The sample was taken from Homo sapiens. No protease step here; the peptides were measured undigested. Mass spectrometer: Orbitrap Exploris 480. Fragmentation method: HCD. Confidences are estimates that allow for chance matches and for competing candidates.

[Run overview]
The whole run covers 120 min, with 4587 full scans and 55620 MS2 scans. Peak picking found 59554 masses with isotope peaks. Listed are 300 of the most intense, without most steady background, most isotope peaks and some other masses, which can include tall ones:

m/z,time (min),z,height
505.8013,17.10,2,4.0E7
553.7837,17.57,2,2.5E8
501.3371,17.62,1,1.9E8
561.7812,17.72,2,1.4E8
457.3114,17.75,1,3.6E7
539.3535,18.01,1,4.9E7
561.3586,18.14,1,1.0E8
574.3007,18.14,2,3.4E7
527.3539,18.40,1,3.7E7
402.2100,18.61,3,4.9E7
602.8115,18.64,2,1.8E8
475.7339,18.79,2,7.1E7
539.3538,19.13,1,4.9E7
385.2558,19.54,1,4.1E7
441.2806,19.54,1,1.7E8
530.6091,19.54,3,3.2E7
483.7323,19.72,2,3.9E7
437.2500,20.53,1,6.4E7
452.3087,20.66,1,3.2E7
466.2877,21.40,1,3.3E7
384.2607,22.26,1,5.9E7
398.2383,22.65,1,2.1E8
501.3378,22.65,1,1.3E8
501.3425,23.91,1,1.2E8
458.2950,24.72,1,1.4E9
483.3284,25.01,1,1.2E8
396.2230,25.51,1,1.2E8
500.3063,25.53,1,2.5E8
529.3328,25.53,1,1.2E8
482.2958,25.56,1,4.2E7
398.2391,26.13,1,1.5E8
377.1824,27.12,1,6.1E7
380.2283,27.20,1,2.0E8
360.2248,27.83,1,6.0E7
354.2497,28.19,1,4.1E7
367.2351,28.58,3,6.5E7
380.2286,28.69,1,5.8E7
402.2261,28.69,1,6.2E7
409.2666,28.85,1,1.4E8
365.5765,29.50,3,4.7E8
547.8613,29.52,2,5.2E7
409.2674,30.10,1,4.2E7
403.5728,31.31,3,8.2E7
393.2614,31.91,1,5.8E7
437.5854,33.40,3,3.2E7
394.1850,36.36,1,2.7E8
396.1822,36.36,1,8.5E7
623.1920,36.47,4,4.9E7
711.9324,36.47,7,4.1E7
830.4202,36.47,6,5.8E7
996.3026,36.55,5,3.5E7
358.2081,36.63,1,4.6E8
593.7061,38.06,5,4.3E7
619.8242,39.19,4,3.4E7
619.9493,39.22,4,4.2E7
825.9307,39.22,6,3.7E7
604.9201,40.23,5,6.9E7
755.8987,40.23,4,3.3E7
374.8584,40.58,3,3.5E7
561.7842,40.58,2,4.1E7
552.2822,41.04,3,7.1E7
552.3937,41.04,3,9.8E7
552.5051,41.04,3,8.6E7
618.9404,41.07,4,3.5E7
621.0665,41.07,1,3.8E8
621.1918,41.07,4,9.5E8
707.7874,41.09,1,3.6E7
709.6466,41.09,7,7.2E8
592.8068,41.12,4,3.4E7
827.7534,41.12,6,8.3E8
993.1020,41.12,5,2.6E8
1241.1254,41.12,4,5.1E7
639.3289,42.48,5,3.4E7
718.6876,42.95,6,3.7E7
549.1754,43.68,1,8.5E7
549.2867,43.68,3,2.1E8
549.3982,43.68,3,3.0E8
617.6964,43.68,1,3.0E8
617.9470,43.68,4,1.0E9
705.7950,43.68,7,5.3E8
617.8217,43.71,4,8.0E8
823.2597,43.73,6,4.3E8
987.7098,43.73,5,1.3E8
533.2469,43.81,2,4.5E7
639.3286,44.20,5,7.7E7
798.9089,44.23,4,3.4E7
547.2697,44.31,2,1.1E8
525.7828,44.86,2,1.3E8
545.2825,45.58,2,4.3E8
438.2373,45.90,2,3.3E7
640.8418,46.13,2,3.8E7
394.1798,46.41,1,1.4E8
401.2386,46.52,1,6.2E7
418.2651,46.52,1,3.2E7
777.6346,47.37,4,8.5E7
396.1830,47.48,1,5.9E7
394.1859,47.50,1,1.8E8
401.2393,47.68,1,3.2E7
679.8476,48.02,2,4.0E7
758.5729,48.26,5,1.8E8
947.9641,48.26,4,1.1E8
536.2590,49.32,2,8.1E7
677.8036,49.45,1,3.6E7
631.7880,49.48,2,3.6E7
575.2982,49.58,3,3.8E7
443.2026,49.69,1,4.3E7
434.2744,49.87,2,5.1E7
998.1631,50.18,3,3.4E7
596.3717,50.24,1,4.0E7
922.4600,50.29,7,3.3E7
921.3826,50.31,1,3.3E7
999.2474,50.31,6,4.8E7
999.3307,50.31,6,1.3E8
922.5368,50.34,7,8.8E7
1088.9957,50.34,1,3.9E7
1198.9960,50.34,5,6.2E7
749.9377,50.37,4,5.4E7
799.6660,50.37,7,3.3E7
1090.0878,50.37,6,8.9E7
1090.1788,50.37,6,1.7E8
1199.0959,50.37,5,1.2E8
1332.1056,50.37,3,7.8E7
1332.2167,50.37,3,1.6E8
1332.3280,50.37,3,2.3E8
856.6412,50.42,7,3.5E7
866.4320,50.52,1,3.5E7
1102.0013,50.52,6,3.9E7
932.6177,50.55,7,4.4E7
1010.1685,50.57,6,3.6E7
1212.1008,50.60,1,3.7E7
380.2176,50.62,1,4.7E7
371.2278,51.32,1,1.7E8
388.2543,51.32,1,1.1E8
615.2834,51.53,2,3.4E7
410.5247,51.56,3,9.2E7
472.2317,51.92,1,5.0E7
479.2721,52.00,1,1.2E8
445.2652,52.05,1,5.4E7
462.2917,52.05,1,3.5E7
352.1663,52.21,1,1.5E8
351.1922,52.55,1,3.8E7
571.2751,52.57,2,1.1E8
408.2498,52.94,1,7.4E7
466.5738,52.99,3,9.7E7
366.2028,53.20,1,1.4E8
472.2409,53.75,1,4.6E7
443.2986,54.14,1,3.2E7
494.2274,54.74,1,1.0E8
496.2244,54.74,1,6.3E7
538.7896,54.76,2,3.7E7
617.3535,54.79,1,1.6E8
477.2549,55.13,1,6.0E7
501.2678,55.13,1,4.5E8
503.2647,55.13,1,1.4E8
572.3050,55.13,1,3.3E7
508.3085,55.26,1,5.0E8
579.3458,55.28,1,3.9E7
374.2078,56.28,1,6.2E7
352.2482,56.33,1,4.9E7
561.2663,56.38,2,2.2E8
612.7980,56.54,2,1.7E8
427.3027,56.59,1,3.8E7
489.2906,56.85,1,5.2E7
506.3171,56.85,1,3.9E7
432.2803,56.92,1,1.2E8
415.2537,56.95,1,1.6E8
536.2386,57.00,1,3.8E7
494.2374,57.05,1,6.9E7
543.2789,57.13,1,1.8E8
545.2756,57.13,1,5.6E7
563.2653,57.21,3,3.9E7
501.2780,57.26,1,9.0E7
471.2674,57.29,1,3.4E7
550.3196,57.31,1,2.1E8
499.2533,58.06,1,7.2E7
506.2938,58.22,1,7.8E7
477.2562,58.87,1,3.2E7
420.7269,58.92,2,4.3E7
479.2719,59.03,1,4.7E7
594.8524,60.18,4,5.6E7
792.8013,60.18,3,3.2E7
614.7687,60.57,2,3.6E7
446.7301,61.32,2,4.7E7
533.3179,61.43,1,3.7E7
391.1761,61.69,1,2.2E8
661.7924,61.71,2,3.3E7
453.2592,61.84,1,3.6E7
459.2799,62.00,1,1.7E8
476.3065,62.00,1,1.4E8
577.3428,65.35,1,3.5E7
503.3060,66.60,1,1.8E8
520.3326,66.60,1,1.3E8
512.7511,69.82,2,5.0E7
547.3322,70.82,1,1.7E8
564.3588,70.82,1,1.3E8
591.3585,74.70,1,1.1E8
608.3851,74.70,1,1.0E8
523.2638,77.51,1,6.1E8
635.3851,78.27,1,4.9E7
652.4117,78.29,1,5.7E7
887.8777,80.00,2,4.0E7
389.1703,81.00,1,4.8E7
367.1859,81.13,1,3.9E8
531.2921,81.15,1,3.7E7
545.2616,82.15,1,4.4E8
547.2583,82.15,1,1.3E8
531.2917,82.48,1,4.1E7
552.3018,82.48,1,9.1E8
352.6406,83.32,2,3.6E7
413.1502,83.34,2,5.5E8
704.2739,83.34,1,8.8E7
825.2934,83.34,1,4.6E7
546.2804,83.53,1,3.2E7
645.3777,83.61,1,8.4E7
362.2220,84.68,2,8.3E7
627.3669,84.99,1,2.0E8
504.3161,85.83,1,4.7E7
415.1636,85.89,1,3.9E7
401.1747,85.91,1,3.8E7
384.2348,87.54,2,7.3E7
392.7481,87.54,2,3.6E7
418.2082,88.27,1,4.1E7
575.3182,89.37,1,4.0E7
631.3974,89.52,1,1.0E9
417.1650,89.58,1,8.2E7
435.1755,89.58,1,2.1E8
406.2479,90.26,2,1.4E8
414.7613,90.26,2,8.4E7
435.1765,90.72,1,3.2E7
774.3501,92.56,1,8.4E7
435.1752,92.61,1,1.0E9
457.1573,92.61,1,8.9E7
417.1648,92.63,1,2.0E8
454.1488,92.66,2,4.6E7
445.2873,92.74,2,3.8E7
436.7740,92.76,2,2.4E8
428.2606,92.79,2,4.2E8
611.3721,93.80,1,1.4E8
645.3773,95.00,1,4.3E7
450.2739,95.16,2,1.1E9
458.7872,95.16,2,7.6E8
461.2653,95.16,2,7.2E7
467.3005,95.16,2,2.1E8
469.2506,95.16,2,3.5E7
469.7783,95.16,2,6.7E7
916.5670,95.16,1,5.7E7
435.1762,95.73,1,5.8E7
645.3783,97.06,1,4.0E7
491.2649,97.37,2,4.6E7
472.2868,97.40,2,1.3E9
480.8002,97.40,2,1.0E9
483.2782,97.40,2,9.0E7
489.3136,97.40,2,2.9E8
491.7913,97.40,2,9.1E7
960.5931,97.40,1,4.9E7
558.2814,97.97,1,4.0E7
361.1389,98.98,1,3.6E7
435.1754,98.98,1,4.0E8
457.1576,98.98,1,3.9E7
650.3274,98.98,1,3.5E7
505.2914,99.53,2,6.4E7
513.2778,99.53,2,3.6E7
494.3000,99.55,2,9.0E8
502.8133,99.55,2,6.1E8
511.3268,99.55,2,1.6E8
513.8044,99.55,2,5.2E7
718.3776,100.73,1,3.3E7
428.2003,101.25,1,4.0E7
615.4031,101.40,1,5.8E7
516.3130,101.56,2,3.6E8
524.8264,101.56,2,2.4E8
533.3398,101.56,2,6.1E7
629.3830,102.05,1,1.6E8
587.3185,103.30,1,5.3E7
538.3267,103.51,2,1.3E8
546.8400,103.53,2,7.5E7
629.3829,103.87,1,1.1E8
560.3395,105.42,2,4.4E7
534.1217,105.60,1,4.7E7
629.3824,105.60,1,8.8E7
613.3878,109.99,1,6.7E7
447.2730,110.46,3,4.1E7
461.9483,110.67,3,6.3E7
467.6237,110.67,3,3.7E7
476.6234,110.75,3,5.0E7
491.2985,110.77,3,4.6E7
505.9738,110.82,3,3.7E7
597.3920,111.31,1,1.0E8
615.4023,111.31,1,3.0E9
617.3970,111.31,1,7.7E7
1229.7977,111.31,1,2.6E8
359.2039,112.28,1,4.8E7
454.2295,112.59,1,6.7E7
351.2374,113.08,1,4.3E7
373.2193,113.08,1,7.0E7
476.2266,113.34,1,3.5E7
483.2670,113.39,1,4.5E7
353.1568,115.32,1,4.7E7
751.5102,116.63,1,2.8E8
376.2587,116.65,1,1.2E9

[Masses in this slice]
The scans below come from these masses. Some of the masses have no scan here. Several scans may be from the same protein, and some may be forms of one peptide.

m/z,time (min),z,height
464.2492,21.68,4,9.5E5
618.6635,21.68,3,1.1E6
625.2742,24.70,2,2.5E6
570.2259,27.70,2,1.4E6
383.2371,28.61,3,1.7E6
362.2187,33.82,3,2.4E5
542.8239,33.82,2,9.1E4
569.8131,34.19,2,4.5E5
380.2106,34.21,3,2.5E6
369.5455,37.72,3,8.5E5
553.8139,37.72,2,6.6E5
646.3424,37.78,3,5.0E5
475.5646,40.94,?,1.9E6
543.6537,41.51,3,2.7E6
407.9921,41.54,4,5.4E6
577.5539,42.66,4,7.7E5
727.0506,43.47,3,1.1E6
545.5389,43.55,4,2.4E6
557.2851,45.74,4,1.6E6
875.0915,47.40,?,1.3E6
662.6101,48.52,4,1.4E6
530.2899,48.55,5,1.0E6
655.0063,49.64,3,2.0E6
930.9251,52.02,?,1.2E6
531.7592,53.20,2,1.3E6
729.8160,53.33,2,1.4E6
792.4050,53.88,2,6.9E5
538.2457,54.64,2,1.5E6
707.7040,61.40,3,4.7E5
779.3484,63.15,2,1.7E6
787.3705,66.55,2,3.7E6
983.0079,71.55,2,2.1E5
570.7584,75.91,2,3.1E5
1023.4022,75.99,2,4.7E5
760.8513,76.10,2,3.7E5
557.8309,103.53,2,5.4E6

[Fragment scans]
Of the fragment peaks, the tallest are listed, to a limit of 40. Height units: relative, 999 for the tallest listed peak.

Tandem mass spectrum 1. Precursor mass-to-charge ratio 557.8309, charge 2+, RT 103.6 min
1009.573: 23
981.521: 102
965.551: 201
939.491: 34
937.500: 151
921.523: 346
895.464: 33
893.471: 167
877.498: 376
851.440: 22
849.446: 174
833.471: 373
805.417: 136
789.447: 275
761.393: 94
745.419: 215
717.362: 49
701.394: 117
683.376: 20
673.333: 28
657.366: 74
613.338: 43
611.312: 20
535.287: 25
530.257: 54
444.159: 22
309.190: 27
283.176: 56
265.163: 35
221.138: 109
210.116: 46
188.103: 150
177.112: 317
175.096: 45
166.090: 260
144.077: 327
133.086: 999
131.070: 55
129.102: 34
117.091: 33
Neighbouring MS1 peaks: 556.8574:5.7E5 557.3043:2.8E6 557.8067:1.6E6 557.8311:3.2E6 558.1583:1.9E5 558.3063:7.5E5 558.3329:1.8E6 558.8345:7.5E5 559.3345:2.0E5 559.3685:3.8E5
Match: none found

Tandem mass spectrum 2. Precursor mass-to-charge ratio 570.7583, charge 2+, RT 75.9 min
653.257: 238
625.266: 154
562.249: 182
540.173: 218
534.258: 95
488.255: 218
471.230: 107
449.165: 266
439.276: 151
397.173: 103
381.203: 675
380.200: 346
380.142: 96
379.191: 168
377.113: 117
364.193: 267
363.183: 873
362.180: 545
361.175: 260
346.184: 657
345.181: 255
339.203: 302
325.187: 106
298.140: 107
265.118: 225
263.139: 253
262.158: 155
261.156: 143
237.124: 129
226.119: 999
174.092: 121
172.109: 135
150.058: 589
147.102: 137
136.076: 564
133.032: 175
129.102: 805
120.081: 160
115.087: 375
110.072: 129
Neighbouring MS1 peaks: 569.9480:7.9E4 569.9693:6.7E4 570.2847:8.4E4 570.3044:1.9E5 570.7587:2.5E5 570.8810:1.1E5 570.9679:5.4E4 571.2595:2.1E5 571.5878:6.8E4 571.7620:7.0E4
Match: YTDC[Carbamidomethyl]IPQLM (fairly high, 95%)
From: Kinesin-associated protein 3 (KIFAP3, Q92845)
Marked peaks:
- 136.076: imm. Y
- 150.058: y1
- 237.124: a2
- 263.139: y2
- 265.118: b2
- 339.203: internal IPQ
- 377.113: internal TDC[Carbamidomethyl]
- 380.142: b3
- 471.230: y4-NH3
- 488.255: y4
- 540.173: b4
- 562.249: parent-NH3++
- 625.266: a5
- 653.257: b5

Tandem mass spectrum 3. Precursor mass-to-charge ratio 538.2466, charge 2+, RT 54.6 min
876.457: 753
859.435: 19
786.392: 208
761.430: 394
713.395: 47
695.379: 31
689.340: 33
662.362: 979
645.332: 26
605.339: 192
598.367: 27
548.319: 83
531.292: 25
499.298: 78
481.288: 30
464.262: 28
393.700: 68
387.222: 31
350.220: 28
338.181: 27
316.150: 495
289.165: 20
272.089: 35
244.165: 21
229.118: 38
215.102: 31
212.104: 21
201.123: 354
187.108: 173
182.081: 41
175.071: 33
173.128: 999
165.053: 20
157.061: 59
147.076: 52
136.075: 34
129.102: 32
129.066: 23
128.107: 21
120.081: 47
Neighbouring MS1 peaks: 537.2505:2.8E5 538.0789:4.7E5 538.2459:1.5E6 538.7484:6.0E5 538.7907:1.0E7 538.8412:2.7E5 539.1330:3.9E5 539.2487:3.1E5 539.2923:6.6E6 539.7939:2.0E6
Match: SSDPGRFFY (fairly high, 90%)
From: Cadherin-20 (CDH20, Q9HBT6)
Marked peaks:
- 120.081: imm. F
- 136.075: imm. Y
- 147.076: a2
- 157.061: b2-H2O
- 175.071: b2
- 182.081: y1
- 272.089: b3-H2O
- 393.700: y6++
- 689.340: y5
- 786.392: y6

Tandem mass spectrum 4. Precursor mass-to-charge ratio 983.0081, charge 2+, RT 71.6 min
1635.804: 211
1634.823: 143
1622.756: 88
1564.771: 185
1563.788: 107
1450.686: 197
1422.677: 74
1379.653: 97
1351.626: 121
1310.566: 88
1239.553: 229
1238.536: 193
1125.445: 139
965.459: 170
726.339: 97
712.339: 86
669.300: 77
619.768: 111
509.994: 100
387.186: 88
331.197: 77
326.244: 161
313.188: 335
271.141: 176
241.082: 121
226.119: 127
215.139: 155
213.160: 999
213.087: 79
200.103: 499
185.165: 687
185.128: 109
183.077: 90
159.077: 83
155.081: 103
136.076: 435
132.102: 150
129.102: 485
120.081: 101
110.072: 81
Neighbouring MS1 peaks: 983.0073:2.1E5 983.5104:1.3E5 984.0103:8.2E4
Match: IVITGDGDIDHDQALAQAI (fairly high, 90%)
From: Band 4.1-like protein 2 (EPB41L2, O43491)
Marked peaks:
- 110.072: imm. H
- 132.102: y1
- 185.128: y2-H2O
- 185.165: a2
- 213.160: b2
- 271.141: internal AQA
- 313.188: y3-H2O
- 326.244: b3
- 331.197: y3
- 387.186: internal ITGD
- 1379.653: b13
- 1450.686: b14
- 1563.788: b15
- 1622.756: y16-NH3
- 1634.823: b16

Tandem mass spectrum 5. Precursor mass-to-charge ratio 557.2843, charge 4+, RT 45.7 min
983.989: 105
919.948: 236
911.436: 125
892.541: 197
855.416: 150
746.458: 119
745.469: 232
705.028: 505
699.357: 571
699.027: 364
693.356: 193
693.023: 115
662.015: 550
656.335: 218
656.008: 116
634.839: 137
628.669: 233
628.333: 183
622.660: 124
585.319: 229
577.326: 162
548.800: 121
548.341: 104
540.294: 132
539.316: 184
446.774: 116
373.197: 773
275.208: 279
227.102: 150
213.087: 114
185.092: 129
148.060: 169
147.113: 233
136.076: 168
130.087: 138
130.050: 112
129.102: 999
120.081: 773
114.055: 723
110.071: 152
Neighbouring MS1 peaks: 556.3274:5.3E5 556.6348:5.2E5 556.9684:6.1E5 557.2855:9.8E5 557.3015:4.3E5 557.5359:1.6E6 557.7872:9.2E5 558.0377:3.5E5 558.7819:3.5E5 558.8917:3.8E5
Match: [Acetyl]-AETEERSLDNFFAKRDKK (high, 99%)
From: Protein CDV3 homolog (CDV3, Q9UKY7)
Marked peaks:
- 114.055: b1
- 120.081: imm. F
- 129.102: y1-H2O
- 130.087: y1-NH3
- 147.113: y1
- 275.208: y2
- 446.774: y7++
- 577.326: y9++
- 585.319: y14+++
- 628.333: y15+++
- 628.669: y15+++ isotope
- 634.839: y10++
- 662.015: y16+++
- 705.028: y17+++
- 745.469: y6
- 892.541: y7

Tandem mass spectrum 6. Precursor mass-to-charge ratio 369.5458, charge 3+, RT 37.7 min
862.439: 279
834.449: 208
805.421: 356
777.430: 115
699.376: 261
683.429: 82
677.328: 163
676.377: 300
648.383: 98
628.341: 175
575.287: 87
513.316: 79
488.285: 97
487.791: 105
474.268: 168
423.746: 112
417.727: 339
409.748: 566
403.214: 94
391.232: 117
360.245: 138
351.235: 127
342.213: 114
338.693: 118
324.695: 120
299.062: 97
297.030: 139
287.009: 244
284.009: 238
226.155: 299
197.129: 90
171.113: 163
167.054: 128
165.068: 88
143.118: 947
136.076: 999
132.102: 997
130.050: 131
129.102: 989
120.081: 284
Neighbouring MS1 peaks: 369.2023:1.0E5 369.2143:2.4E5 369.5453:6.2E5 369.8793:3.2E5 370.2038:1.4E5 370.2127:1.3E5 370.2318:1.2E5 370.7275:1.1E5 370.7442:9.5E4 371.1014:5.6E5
Match: KRVEDAYIL (high, 99%)
From: T-complex protein 1 subunit zeta (CCT6A, P40227)
Marked peaks:
- 132.102: y1
- 136.076: imm. Y
- 513.316: b4
- 628.341: b5
- 699.376: b6
- 834.449: a7
- 862.439: b7

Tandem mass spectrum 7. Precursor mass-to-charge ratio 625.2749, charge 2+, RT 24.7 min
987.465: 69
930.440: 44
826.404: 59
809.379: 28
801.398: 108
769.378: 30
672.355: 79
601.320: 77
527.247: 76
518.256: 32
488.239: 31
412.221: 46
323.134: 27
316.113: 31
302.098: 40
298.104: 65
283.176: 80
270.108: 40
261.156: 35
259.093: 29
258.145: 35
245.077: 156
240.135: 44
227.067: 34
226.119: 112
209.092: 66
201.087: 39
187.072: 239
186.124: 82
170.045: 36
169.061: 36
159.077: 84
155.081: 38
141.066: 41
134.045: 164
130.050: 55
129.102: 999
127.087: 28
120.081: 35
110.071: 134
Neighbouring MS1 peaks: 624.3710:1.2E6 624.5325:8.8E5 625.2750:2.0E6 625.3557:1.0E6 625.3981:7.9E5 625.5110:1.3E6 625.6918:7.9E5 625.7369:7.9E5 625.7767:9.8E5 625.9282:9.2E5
Match: KETELAEEGED (high, 99%)
From: Band 4.1-like protein 2 (EPB41L2, O43491)
Marked peaks:
- 134.045: y1
- 240.135: b2-H2O
- 245.077: y2-H2O
- 258.145: b2
- 298.104: internal EEG-H2O
- 302.098: y3-H2O
- 316.113: internal EEG
- 488.239: b4
- 601.320: b5
- 672.355: b6
- 801.398: b7
- 930.440: b8
- 987.465: b9

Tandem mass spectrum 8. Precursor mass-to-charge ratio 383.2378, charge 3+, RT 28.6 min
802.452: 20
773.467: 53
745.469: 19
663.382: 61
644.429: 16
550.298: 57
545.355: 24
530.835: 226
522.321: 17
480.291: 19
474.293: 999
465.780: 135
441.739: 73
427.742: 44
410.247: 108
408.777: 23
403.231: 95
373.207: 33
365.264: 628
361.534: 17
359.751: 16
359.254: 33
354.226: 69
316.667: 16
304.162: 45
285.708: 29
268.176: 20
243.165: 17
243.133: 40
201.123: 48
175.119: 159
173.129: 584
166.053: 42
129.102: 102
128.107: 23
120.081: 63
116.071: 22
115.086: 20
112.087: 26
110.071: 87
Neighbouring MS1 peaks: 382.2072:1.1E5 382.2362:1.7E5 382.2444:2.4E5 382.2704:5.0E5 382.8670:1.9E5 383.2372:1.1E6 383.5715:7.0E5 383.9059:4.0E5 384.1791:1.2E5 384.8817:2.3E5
Match: SLKRLFVER (high, 99%)
From: Brain mitochondrial carrier protein 1 (SLC25A14, O95258)
Marked peaks:
- 112.087: imm. R-NH3
- 120.081: imm. F
- 173.129: a2
- 175.119: y1
- 201.123: b2
- 243.165: b4++
- 304.162: y2
- 354.226: y8+++
- 403.231: y3
- 410.247: y6++
- 465.780: y7-NH3++
- 474.293: y7++
- 522.321: y8-NH3++
- 530.835: y8++
- 545.355: internal KRLF
- 550.298: y4
- 663.382: y5
- 745.469: b6
- 802.452: y6-NH3

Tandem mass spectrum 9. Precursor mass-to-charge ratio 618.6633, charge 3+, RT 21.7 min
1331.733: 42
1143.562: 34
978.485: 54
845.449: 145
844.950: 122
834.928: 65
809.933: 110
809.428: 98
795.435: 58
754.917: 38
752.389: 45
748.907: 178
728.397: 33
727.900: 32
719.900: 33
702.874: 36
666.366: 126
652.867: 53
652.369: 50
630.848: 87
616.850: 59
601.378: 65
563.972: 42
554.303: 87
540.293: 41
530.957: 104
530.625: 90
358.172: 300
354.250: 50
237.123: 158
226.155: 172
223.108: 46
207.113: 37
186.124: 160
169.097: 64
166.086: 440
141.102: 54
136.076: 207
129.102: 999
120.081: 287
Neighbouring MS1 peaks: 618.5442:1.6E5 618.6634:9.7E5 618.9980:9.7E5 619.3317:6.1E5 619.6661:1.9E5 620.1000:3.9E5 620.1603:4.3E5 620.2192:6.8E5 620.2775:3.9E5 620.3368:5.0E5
Match: GKGDPKKPRGKMSSYAF (fairly high, 90%)
From: High mobility group protein B1 (HMGB1, P09429) (or a close relative)
Marked peaks:
- 120.081: imm. F
- 136.076: imm. Y
- 166.086: y1
- 169.097: b2-NH3
- 186.124: b2
- 226.155: internal PK
- 237.123: y2
- 354.250: internal PKK
- 358.172: b4
- 727.900: b14++
- 728.397: b14++ isotope
- 748.907: y13++
- 809.428: b15++
- 809.933: b15++ isotope
- 834.928: y15++
- 844.950: b16++
- 845.449: b16++ isotope
- 1143.562: y10

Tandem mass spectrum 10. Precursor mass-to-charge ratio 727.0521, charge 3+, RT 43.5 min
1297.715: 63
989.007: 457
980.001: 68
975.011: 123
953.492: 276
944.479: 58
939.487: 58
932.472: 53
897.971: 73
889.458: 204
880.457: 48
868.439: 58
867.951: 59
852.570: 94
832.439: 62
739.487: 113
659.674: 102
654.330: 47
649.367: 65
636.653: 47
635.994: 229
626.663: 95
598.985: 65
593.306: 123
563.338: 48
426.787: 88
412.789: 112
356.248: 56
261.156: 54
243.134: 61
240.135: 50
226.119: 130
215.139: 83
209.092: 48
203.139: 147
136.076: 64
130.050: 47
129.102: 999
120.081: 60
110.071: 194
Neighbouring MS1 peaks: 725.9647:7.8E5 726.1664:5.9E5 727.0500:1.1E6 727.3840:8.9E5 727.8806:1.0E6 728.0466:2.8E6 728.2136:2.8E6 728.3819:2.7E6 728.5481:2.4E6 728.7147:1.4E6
Match: IEKRIVITGDGDIDHDQALA (fairly high, 90%)
From: Band 4.1-like protein 2 (EPB41L2, O43491)
Marked peaks:
- 110.071: imm. H
- 203.139: y2
- 215.139: a2
- 243.134: b2
- 426.787: b7++
- 563.338: b10++
- 649.367: b12++
- 654.330: y6
- 739.487: b6
- 852.570: b7
- 880.457: b16-H2O++
- 889.458: b16++
- 944.479: b17-H2O++
- 953.492: b17++
- 980.001: b18-H2O++
- 989.007: b18++
- 1297.715: b12

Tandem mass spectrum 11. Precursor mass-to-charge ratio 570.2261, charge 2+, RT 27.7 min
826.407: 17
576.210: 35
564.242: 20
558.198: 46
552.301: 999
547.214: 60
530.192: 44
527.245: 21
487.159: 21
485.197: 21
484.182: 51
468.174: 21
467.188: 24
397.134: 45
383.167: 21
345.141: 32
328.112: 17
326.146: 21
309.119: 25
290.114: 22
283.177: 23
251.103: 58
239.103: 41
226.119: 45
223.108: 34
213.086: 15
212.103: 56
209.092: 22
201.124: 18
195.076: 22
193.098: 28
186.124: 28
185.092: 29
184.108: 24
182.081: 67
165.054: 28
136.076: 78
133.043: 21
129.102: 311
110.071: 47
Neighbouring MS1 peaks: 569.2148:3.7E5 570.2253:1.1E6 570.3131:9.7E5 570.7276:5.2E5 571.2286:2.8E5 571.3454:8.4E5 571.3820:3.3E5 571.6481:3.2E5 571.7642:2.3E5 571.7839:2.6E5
Match: QTDC[Carbamidomethyl]APNNGY (high, 99%)
From: BOS complex subunit NOMO1 (NOMO1, Q15155) (or a close relative)
Marked peaks:
- 133.043: imm. C(cam)
- 136.076: imm. Y
- 182.081: y1
- 212.103: b2-H2O
- 213.086: b2-NH3
- 239.103: y2
- 326.146: internal PNN
- 328.112: b3-NH3
- 345.141: b3
- 383.167: internal PNNG
- 467.188: y4
- 487.159: b4-H2O
- 547.214: y5-NH3
- 558.198: b5-H2O
- 564.242: y5
- 576.210: b5

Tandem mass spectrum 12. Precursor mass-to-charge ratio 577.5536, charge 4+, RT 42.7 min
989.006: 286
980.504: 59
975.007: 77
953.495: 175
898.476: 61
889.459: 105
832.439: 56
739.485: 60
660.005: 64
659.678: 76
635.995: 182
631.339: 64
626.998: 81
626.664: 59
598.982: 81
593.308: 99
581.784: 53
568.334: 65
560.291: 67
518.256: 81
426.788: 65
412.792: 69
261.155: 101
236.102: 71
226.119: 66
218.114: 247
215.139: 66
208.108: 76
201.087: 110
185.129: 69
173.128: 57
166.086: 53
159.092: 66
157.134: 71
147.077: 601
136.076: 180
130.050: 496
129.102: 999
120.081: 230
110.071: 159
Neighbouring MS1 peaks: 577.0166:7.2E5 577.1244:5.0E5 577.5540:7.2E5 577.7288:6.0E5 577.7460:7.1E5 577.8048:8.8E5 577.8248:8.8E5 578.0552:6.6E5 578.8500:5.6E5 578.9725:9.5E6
Relative to scan 10, the neutral mass is about 128.05 Da heavier. The peaks in common include scan 10's b6, b7++, b16++, b17++ and b18++.
Match: IEKRIVITGDGDIDHDQALAQ (fairly high, 90%)
From: Band 4.1-like protein 2 (EPB41L2, O43491)
Marked peaks:
- 110.071: imm. H
- 130.050: y1-NH3
- 147.077: y1
- 157.134: internal AL-CO
- 185.129: internal AL
- 201.087: y2-NH3
- 215.139: a2
- 218.114: y2
- 426.788: b7++
- 593.308: b16+++
- 635.995: b17+++
- 659.678: b18+++
- 739.485: b6
- 889.459: b16++
- 953.495: b17++
- 989.006: b18++

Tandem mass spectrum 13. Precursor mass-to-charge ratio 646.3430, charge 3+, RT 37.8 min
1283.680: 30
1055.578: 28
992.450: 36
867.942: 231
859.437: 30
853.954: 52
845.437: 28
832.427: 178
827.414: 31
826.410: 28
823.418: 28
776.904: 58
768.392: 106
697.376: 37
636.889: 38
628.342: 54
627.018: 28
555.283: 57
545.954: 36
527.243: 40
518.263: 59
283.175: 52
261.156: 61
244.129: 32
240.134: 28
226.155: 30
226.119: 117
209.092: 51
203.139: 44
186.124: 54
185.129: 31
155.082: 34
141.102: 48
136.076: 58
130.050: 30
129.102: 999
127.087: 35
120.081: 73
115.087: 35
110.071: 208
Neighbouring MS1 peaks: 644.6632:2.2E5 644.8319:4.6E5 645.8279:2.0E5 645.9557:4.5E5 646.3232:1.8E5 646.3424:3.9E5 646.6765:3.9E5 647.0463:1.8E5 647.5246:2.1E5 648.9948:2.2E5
Against scan 10, this peptide measures about 242.13 Da lighter. The peaks in common include scan 10's y2. Shifted by that mass, divided by the ion's charge: that scan's b12 to 1055.578 (b10 here), b16++ to 768.392 (b14++ here), b17++ to 832.427 (b15++ here), b18++ to 867.942 (b16++ here).
Match: KRIVITGDGDIDHDQALA (fairly high, 90%)
From: Band 4.1-like protein 2 (EPB41L2, O43491)
Marked peaks:
- 110.071: imm. H
- 185.129: y2-H2O
- 203.139: y2
- 768.392: b14++
- 823.418: b15-H2O++
- 832.427: b15++
- 859.437: b16-NH3++
- 867.942: b16++
- 1055.578: b10
- 1283.680: b12

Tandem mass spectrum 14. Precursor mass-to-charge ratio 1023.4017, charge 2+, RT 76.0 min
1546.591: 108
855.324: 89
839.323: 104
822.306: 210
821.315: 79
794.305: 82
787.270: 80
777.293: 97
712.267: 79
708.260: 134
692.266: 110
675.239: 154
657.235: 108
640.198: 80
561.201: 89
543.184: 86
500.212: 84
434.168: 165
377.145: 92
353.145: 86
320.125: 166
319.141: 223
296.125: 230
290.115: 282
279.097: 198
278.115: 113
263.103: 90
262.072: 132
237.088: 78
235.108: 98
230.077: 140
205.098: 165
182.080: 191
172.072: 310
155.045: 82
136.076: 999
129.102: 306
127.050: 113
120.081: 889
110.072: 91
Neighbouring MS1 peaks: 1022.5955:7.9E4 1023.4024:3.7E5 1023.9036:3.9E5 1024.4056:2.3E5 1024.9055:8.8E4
Match: FGNDGSNFGGGGSYNDFGNY (fairly high, 90%)
From: Heterogeneous nuclear ribonucleoprotein A1-like 2 (HNRNPA1L2, Q32P51) (or a close relative)
Marked peaks:
- 120.081: imm. F
- 136.076: imm. Y
- 172.072: internal GN
- 182.080: y1
- 205.098: b2
- 230.077: internal ND
- 235.108: internal DF-CO
- 263.103: internal DF
- 278.115: y2-H2O
- 279.097: y2-NH3
- 296.125: y2
- 319.141: b3
- 320.125: internal DFG
- 353.145: y3
- 377.145: internal NDF
- 434.168: b4
- 500.212: y4
- 561.201: b6-NH3
- 675.239: b7-NH3
- 692.266: b7
- 712.267: y6-NH3
- 821.315: b8-H2O
- 822.306: b8-NH3
- 839.323: b8
- 1546.591: b16

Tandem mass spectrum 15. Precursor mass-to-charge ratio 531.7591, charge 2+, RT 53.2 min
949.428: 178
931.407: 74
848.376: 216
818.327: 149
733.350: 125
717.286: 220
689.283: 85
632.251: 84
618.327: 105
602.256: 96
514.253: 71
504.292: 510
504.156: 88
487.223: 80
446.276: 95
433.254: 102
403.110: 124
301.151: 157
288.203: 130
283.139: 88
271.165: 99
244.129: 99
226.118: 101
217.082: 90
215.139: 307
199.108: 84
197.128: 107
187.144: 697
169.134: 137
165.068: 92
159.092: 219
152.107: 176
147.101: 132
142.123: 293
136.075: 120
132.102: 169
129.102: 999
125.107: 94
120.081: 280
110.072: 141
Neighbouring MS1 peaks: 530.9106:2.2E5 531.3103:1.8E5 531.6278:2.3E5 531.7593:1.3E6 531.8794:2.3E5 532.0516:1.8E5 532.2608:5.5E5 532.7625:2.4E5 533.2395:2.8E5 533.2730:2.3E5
Match: LTDDGDKWL (low, 55%); or LDTDGDKWL (very low, 20%)
The order of two neighbouring residues is in doubt.
Marked peaks for the first candidate:
- 132.102: y1
- 159.092: imm. W
- 187.144: a2
- 197.128: b2-H2O
- 215.139: b2
- 301.151: y5-NH3++
- 403.110: internal DDGD
- 446.276: y3
- 618.327: y5
- 733.350: y6
- 848.376: y7
- 931.407: b8
- 949.428: y8

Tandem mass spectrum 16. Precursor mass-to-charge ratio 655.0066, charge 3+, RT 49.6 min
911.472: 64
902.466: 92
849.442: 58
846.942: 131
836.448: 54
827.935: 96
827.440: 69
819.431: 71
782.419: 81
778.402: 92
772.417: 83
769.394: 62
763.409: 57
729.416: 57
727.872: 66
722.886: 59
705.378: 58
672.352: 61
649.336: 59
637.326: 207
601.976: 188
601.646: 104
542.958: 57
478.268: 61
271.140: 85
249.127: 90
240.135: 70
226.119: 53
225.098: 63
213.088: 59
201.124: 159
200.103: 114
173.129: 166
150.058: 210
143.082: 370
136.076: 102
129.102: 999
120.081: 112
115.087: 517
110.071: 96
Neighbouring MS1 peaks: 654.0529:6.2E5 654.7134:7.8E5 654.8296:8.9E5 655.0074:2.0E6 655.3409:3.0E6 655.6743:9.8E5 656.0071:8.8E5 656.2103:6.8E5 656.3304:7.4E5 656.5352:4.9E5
Match: AAQEDLEKTKEELKTVM (fairly high, 90%)
From: Radixin (RDX, P35241)
Marked peaks:
- 115.087: a2
- 143.082: b2
- 150.058: y1
- 249.127: y2
- 271.140: b3
- 478.268: y4
- 649.336: parent-NH3+++
- 782.419: y13++
- 846.942: y14++
- 849.442: y7
- 902.466: y15-NH3++

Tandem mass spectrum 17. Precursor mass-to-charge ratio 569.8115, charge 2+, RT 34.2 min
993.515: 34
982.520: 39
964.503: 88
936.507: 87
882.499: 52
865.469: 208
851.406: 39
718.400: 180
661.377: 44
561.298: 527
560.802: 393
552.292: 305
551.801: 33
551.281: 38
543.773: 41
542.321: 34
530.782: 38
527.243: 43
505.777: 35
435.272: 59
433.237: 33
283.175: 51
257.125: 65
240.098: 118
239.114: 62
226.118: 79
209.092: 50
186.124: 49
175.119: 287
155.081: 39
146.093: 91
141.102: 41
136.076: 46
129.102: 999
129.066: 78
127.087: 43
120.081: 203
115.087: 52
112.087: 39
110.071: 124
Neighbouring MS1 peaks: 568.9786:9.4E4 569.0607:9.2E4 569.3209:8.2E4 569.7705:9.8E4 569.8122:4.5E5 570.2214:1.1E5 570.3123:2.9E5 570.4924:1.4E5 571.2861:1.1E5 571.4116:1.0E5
Match: QQFGSRFLR (high, 99%)
From: tRNA N(3)-cytidine methyltransferase METTL2A (METTL2A, Q96IZ6)
Marked peaks:
- 112.087: imm. R-NH3
- 120.081: imm. F
- 175.119: y1
- 239.114: b2-H2O
- 240.098: b2-NH3
- 257.125: b2
- 433.237: y7-NH3++
- 435.272: y3
- 505.777: y8++
- 560.802: parent-H2O++
- 561.298: parent-NH3++
- 661.377: y5-NH3
- 718.400: y6-NH3
- 851.406: b7
- 865.469: y7-NH3
- 882.499: y7
- 936.507: a8
- 964.503: b8
- 993.515: y8-NH3

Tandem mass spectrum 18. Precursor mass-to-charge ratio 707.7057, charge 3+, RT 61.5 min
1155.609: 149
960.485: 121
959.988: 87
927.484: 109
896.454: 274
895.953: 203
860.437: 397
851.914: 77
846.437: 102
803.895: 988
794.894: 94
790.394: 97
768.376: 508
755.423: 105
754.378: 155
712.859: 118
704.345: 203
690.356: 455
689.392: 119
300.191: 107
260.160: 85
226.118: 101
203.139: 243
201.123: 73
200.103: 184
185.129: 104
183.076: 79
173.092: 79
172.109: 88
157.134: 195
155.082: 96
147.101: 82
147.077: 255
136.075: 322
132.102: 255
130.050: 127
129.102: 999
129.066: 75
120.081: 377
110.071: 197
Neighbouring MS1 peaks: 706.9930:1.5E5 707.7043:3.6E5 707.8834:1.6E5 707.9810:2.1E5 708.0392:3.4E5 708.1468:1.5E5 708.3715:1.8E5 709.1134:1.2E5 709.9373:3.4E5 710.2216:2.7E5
Match: RIVITGDGDIDHDQALAQAI (fairly high, 90%)
From: Band 4.1-like protein 2 (EPB41L2, O43491)
Marked peaks:
- 110.071: imm. H
- 132.102: y1
- 172.109: internal QA-CO
- 185.129: y2-H2O
- 200.103: internal QA
- 203.139: y2
- 704.345: b13++
- 768.376: b14++
- 794.894: b15-H2O++
- 803.895: b15++
- 851.914: b16-NH3++
- 860.437: b16++
- 895.953: b17++
- 896.454: b17++ isotope
- 927.484: b9
- 959.988: b18++
- 960.485: b18++ isotope
- 1155.609: b11

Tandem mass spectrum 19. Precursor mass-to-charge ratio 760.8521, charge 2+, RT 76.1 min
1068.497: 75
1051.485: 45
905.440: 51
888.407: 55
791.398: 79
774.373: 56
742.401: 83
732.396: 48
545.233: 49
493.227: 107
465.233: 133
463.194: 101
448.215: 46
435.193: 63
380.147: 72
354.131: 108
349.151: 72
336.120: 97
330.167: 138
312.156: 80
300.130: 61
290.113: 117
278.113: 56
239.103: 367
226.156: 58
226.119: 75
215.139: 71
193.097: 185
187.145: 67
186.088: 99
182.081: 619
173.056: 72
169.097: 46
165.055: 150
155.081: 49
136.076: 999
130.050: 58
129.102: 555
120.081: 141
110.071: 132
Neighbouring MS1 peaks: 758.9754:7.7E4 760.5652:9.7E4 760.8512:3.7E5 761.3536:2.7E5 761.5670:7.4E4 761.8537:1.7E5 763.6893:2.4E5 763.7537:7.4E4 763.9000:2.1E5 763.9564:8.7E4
Match: LTDYINANYVDGY (high, 99%)
From: Receptor-type tyrosine-protein phosphatase zeta (PTPRZ1, P23471)
Marked peaks:
- 136.076: imm. Y
- 173.056: internal DG
- 182.081: y1
- 186.088: internal NA
- 187.145: a2
- 215.139: b2
- 239.103: y2
- 278.113: internal NY
- 300.130: internal NAN
- 312.156: b3-H2O
- 330.167: b3
- 336.120: y3-H2O
- 349.151: internal ANY
- 354.131: y3
- 380.147: internal TDY
- 435.193: y4-H2O
- 463.194: internal NANY
- 465.233: a4
- 493.227: b4
- 774.373: b7-NH3
- 791.398: b7
- 888.407: b8-NH3
- 905.440: b8
- 1051.485: b9-NH3
- 1068.497: b9

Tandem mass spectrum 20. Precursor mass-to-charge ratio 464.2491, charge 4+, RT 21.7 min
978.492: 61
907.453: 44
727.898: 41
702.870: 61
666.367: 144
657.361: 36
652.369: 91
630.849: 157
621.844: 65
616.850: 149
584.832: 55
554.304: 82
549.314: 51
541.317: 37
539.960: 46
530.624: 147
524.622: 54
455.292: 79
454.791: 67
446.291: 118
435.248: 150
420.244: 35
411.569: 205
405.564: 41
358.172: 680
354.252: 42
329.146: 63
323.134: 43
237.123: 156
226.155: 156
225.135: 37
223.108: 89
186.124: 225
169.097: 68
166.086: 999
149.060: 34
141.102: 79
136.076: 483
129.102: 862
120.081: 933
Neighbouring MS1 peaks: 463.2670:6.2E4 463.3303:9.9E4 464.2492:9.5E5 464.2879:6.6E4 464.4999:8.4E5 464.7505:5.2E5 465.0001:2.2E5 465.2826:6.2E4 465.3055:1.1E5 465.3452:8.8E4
The same neutral mass as scan 9, in a different charge state and at about the same time. Recurring here: that scan's b2, b4, b14++, y1 and y2.
Match: GKGDPKKPRGKMSSYAF (fairly high, 90%)
From: High mobility group protein B1 (HMGB1, P09429) (or a close relative)
Marked peaks:
- 120.081: imm. F
- 136.076: imm. Y
- 166.086: y1
- 169.097: b2-NH3
- 186.124: b2
- 225.135: b3-H2O
- 226.155: internal PK
- 237.123: y2
- 354.252: internal PKK
- 358.172: b4
- 539.960: b15+++
- 727.898: b14++

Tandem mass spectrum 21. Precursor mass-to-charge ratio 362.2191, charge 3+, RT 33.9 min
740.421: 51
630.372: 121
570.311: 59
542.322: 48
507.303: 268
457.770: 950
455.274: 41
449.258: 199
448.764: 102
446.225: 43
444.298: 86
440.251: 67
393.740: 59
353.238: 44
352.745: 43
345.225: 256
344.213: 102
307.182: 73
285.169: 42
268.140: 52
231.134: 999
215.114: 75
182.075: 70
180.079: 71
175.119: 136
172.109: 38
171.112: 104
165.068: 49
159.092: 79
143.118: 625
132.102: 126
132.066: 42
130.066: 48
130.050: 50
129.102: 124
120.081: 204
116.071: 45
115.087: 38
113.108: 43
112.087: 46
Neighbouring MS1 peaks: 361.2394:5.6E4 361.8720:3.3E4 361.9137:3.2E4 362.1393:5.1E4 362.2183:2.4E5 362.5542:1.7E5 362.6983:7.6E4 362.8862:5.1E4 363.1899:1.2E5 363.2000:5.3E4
Match: AVQRWVIGR (high, 99%)
From: Sharpin (SHARPIN, Q9H0F6)
Marked peaks:
- 112.087: imm. R-NH3
- 143.118: a2
- 159.092: imm. W
- 171.112: b2
- 175.119: y1
- 215.114: y2-NH3
- 285.169: internal QR
- 345.225: y3
- 393.740: y6++
- 444.298: y4
- 449.258: y7-NH3++
- 455.274: b4
- 457.770: y7++
- 507.303: y8++
- 570.311: internal VQRW
- 630.372: y5
- 740.421: b6

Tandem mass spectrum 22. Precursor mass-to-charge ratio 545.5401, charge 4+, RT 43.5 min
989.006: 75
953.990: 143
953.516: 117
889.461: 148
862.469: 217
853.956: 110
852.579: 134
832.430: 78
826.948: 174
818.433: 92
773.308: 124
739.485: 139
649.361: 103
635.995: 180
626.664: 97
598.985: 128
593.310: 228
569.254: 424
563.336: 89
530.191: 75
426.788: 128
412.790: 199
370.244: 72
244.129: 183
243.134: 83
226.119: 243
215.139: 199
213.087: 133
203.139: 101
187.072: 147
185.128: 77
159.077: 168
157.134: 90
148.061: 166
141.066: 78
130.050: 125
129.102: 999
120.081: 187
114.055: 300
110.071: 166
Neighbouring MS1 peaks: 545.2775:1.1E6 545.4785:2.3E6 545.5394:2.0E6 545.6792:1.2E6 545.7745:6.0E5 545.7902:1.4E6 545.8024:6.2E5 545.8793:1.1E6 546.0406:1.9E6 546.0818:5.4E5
Same neutral mass as scan 10, at another charge and at about the same time. Shared peaks include that scan's b2, b6, b7++, b10++, b12++, b16++, b18++ and y2.
Match: IEKRIVITGDGDIDHDQALA (fairly high, 90%)
From: Band 4.1-like protein 2 (EPB41L2, O43491)
Marked peaks:
- 110.071: imm. H
- 185.128: y2-H2O
- 203.139: y2
- 215.139: a2
- 243.134: b2
- 370.244: b6++
- 426.788: b7++
- 563.336: b10++
- 593.310: b16+++
- 635.995: b17+++
- 649.361: b12++
- 739.485: b6
- 889.461: b16++
- 989.006: b18++

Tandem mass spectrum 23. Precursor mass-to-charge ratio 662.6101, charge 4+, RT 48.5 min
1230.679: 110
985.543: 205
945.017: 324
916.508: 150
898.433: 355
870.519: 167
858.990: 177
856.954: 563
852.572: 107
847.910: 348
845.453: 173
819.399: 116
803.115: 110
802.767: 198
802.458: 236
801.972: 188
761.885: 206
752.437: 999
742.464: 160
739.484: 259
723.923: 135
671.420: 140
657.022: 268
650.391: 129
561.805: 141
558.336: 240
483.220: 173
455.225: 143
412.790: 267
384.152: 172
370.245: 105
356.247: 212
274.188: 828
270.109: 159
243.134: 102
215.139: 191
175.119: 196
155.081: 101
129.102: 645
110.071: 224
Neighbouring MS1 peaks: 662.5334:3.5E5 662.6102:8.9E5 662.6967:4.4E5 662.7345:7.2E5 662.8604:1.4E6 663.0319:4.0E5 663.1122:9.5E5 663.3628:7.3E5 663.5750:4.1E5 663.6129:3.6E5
Against scan 10, the neutral mass is about 468.28 Da heavier. The peaks in common include that scan's b2, b6 and b7. Moved by the same mass: that scan's y2 to 671.420 (y6 here).
Match: IEKRIVITGDGDIDHDQALAQAIR (high, 99%)
From: Band 4.1-like protein 2 (EPB41L2, O43491)
Marked peaks:
- 110.071: imm. H
- 175.119: y1
- 215.139: a2
- 243.134: b2
- 370.245: b6++
- 558.336: y5
- 561.805: y10++
- 671.420: y6
- 739.484: b6
- 742.464: y7
- 761.885: y14++
- 819.399: y15++
- 845.453: y23+++
- 847.910: y16++
- 852.572: b7
- 870.519: y8
- 898.433: y17++
- 985.543: y9

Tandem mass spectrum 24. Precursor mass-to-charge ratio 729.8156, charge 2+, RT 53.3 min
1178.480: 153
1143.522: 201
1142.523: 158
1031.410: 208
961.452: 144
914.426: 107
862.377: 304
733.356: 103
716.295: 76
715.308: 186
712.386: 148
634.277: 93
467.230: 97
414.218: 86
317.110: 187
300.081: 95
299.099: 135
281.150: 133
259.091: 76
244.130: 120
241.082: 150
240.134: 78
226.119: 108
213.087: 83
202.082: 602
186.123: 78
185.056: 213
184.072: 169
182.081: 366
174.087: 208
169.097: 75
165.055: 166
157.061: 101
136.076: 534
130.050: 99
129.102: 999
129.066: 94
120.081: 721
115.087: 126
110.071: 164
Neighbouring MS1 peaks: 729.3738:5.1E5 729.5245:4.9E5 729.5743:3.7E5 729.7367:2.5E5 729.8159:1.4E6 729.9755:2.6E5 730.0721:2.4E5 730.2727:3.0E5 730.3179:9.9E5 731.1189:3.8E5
Match: NSDPMGKEGDFVY (high, 99%)
From: SAM and SH3 domain-containing protein 1 (SASH1, O94885)
Marked peaks:
- 120.081: imm. F
- 136.076: imm. Y
- 174.087: a2
- 182.081: y1
- 184.072: b2-H2O
- 185.056: b2-NH3
- 186.123: internal GK
- 202.082: b2
- 213.087: internal DP
- 281.150: y2
- 299.099: b3-H2O
- 300.081: b3-NH3
- 317.110: b3
- 414.218: internal PMGK
- 914.426: y8
- 1031.410: b10
- 1142.523: y10
- 1143.522: y10 isotope
- 1178.480: b11

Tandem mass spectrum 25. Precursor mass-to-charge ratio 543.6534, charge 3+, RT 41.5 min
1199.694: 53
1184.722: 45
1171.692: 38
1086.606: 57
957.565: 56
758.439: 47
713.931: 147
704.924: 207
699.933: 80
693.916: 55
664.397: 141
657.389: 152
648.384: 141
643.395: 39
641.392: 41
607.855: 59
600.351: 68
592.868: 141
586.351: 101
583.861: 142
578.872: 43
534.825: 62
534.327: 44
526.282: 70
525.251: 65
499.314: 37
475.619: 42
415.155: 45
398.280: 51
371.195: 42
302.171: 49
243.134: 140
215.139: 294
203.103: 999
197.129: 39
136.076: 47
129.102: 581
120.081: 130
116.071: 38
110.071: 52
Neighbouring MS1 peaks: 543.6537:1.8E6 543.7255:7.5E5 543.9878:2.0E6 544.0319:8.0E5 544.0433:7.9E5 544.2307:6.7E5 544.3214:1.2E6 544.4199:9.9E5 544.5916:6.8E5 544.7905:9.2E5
Match: LEQLRKNFGIKVPS (high, 99%)
From: Mitochondrial dicarboxylate carrier (SLC25A10, Q9UBX3)
Marked peaks:
- 120.081: imm. F
- 197.129: internal VP
- 203.103: y2
- 215.139: a2
- 243.134: b2
- 302.171: y3
- 371.195: b3
- 398.280: internal GIKV
- 600.351: b10++
- 664.397: b11++
- 693.916: y12++
- 704.924: b12-H2O++
- 713.931: b12++
- 758.439: y13++
- 1086.606: b9
- 1171.692: a10
- 1199.694: b10

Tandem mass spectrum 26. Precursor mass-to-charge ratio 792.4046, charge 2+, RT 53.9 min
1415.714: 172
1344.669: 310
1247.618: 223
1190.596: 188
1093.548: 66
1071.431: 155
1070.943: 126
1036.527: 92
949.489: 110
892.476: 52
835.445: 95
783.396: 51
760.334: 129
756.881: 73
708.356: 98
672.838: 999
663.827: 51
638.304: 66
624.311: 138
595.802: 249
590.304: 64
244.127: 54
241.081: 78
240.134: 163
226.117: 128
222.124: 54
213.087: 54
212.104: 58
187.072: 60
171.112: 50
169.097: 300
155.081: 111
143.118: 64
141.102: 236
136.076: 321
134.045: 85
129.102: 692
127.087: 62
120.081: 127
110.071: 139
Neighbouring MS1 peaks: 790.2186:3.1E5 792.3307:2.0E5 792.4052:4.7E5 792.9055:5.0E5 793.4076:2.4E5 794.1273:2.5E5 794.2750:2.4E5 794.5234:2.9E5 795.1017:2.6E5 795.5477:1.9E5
Match: APAPGPGSGGPGPRVYF (high, 99%)
From: Protein phosphatase 1 regulatory subunit 14B (PPP1R14B, Q96C90)
Marked peaks:
- 120.081: imm. F
- 127.087: internal PG-CO
- 136.076: imm. Y
- 141.102: a2
- 155.081: internal PG
- 169.097: b2
- 212.104: internal GPG
- 222.124: b3-H2O
- 226.117: internal APG
- 240.134: b3
- 595.802: y12++
- 624.311: y13++
- 663.827: y14-H2O++
- 672.838: y14++
- 708.356: y15++
- 756.881: y16++
- 783.396: parent-H2O++
- 835.445: y7
- 892.476: y8
- 949.489: y9
- 1036.527: y10
- 1093.548: y11
- 1190.596: y12
- 1247.618: y13
- 1344.669: y14
- 1415.714: y15

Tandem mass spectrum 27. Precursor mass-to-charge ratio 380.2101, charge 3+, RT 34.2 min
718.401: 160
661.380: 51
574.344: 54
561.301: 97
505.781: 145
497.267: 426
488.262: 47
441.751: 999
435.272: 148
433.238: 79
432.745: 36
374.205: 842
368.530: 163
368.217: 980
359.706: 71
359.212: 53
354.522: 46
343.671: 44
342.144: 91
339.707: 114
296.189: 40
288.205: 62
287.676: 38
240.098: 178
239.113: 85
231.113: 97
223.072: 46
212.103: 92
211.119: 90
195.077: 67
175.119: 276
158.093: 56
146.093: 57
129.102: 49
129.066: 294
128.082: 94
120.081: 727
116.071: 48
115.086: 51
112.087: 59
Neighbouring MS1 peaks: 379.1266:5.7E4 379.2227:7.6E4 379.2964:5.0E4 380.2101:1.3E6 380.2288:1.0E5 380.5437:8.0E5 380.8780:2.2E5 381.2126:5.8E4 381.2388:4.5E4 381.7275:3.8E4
The same neutral mass as scan 17, at another charge and at about the same time. The peaks in common include scan 17's y1, y3 and y8++.
Match: QQFGSRFLR (high, 99%)
From: tRNA N(3)-cytidine methyltransferase METTL2A (METTL2A, Q96IZ6)
Marked peaks:
- 112.087: imm. R-NH3
- 120.081: imm. F
- 158.093: y1-NH3
- 175.119: y1
- 239.113: b2-H2O
- 240.098: b2-NH3
- 287.676: y4-NH3++
- 288.205: y2
- 296.189: y4++
- 339.707: y5++
- 343.671: b6-H2O++
- 359.212: y6-H2O++
- 359.706: y6-NH3++
- 368.217: y6++
- 374.205: parent-H2O+++
- 432.745: y7-H2O++
- 433.238: y7-NH3++
- 435.272: y3
- 441.751: y7++
- 497.267: y8-NH3++
- 505.781: y8++
- 574.344: y4-NH3
- 661.380: y5-NH3
- 718.401: y6-NH3

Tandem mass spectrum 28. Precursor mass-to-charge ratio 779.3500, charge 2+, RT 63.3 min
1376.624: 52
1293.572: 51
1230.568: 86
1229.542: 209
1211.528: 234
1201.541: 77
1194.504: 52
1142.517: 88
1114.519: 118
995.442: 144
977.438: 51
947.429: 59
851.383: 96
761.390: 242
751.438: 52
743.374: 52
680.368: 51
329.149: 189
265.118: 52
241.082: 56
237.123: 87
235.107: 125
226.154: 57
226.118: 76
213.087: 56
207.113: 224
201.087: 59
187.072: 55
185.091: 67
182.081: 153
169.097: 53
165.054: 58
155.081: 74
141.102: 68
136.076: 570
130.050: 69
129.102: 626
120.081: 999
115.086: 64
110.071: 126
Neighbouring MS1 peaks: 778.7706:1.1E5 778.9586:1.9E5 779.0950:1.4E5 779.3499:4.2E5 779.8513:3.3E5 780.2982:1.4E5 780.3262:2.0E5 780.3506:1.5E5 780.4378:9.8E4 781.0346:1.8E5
Match: YTVSREDGSFSFY (high, 99%)
From: BOS complex subunit NOMO1 (NOMO1, Q15155) (or a close relative)
Marked peaks:
- 120.081: imm. F
- 136.076: imm. Y
- 182.081: y1
- 207.113: internal SF-CO
- 235.107: internal SF
- 237.123: a2
- 265.118: b2
- 329.149: y2
- 851.383: b7
- 977.438: b9-H2O
- 995.442: b9
- 1114.519: a10
- 1142.517: b10
- 1194.504: y10
- 1201.541: a11
- 1211.528: b11-H2O
- 1229.542: b11
- 1293.572: y11

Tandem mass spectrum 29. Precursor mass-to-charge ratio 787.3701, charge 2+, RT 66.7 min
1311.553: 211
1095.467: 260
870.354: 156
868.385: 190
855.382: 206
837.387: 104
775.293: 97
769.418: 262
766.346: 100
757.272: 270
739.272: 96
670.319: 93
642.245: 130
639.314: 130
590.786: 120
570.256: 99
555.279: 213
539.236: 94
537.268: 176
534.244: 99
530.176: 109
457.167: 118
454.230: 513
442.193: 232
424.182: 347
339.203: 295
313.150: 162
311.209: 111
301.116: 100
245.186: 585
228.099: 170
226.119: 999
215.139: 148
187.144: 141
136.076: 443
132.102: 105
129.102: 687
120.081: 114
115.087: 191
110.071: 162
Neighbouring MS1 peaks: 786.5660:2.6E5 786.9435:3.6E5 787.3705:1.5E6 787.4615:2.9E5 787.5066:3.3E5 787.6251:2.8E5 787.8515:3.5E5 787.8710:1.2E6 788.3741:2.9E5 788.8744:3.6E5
Match: ESPQIDGGAGGDSGTLL (fairly high, 90%)
From: Band 4.1-like protein 2 (EPB41L2, O43491)
Marked peaks:
- 132.102: y1
- 245.186: y2
- 301.116: internal DGGA
- 313.150: internal SPQ
- 339.203: internal PQI
- 424.182: b4-H2O
- 442.193: b4
- 454.230: internal PQID
- 537.268: b5-H2O
- 555.279: b5
- 766.346: b8-H2O
- 855.382: b9
- 1311.553: b15-H2O

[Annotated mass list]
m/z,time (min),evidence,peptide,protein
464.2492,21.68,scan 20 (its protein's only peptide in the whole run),GKGDPKKPRGKMSSYAF,HMGB1 (or a close relative) (rests on one peptide)
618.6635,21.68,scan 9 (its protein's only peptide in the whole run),GKGDPKKPRGKMSSYAF,HMGB1 (or a close relative) (rests on one peptide)
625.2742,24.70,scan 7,KETELAEEGED,EPB41L2
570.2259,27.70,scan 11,QTDC[Carbamidomethyl]APNNGY,NOMO1 (or a close relative)
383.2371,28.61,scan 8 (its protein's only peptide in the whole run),SLKRLFVER,SLC25A14 (rests on one peptide)
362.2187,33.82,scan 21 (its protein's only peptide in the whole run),AVQRWVIGR,SHARPIN (rests on one peptide)
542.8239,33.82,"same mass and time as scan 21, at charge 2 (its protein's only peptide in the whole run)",AVQRWVIGR,SHARPIN (rests on one peptide)
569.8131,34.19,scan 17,QQFGSRFLR,METTL2A
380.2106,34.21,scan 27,QQFGSRFLR,METTL2A
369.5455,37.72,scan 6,KRVEDAYIL,CCT6A
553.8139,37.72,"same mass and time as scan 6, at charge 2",KRVEDAYIL,CCT6A
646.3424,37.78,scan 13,KRIVITGDGDIDHDQALA,EPB41L2
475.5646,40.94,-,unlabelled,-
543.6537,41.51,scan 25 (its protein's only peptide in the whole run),LEQLRKNFGIKVPS,SLC25A10 (rests on one peptide)
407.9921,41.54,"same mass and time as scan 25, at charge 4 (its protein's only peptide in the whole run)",LEQLRKNFGIKVPS,SLC25A10 (rests on one peptide)
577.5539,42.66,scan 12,IEKRIVITGDGDIDHDQALAQ,EPB41L2
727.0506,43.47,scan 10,IEKRIVITGDGDIDHDQALA,EPB41L2
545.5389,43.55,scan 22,IEKRIVITGDGDIDHDQALA,EPB41L2
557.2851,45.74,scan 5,[Acetyl]-AETEERSLDNFFAKRDKK,CDV3
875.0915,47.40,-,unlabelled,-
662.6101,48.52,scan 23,IEKRIVITGDGDIDHDQALAQAIR,EPB41L2
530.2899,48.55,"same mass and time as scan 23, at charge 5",IEKRIVITGDGDIDHDQALAQAIR,EPB41L2
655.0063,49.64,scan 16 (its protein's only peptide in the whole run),AAQEDLEKTKEELKTVM,RDX (rests on one peptide)
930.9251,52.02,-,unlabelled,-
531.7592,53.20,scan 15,LTDDGDKWL (uncertain),-
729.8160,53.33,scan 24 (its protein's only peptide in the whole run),NSDPMGKEGDFVY,SASH1 (rests on one peptide)
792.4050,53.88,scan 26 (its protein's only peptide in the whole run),APAPGPGSGGPGPRVYF,PPP1R14B (rests on one peptide)
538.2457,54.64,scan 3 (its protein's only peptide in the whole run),SSDPGRFFY,CDH20 (rests on one peptide)
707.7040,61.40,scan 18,RIVITGDGDIDHDQALAQAI,EPB41L2
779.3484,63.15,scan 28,YTVSREDGSFSFY,NOMO1 (or a close relative)
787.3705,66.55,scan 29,ESPQIDGGAGGDSGTLL,EPB41L2
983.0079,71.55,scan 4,IVITGDGDIDHDQALAQAI,EPB41L2
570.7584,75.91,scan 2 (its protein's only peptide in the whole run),YTDC[Carbamidomethyl]IPQLM,KIFAP3 (rests on one peptide)
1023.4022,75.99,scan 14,FGNDGSNFGGGGSYNDFGNY,HNRNPA1L2 (or a close relative)
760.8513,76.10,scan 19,LTDYINANYVDGY,PTPRZ1
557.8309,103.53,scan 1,unlabelled,-

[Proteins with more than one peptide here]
- Scans 4, 7, 10, 12, 13, 18, 22, 23 and 29: 8 peptides of Band 4.1-like protein 2 (EPB41L2, O43491). These scans cover residues 907-923, 954-977 and 995-1005 of its 1005 residues.
- Scans 11 and 28: 2 peptides of BOS complex subunit NOMO1 (NOMO1, Q15155). These scans cover residues 68-77 and 270-282 of its 1222 residues. Each could also come from a close relative.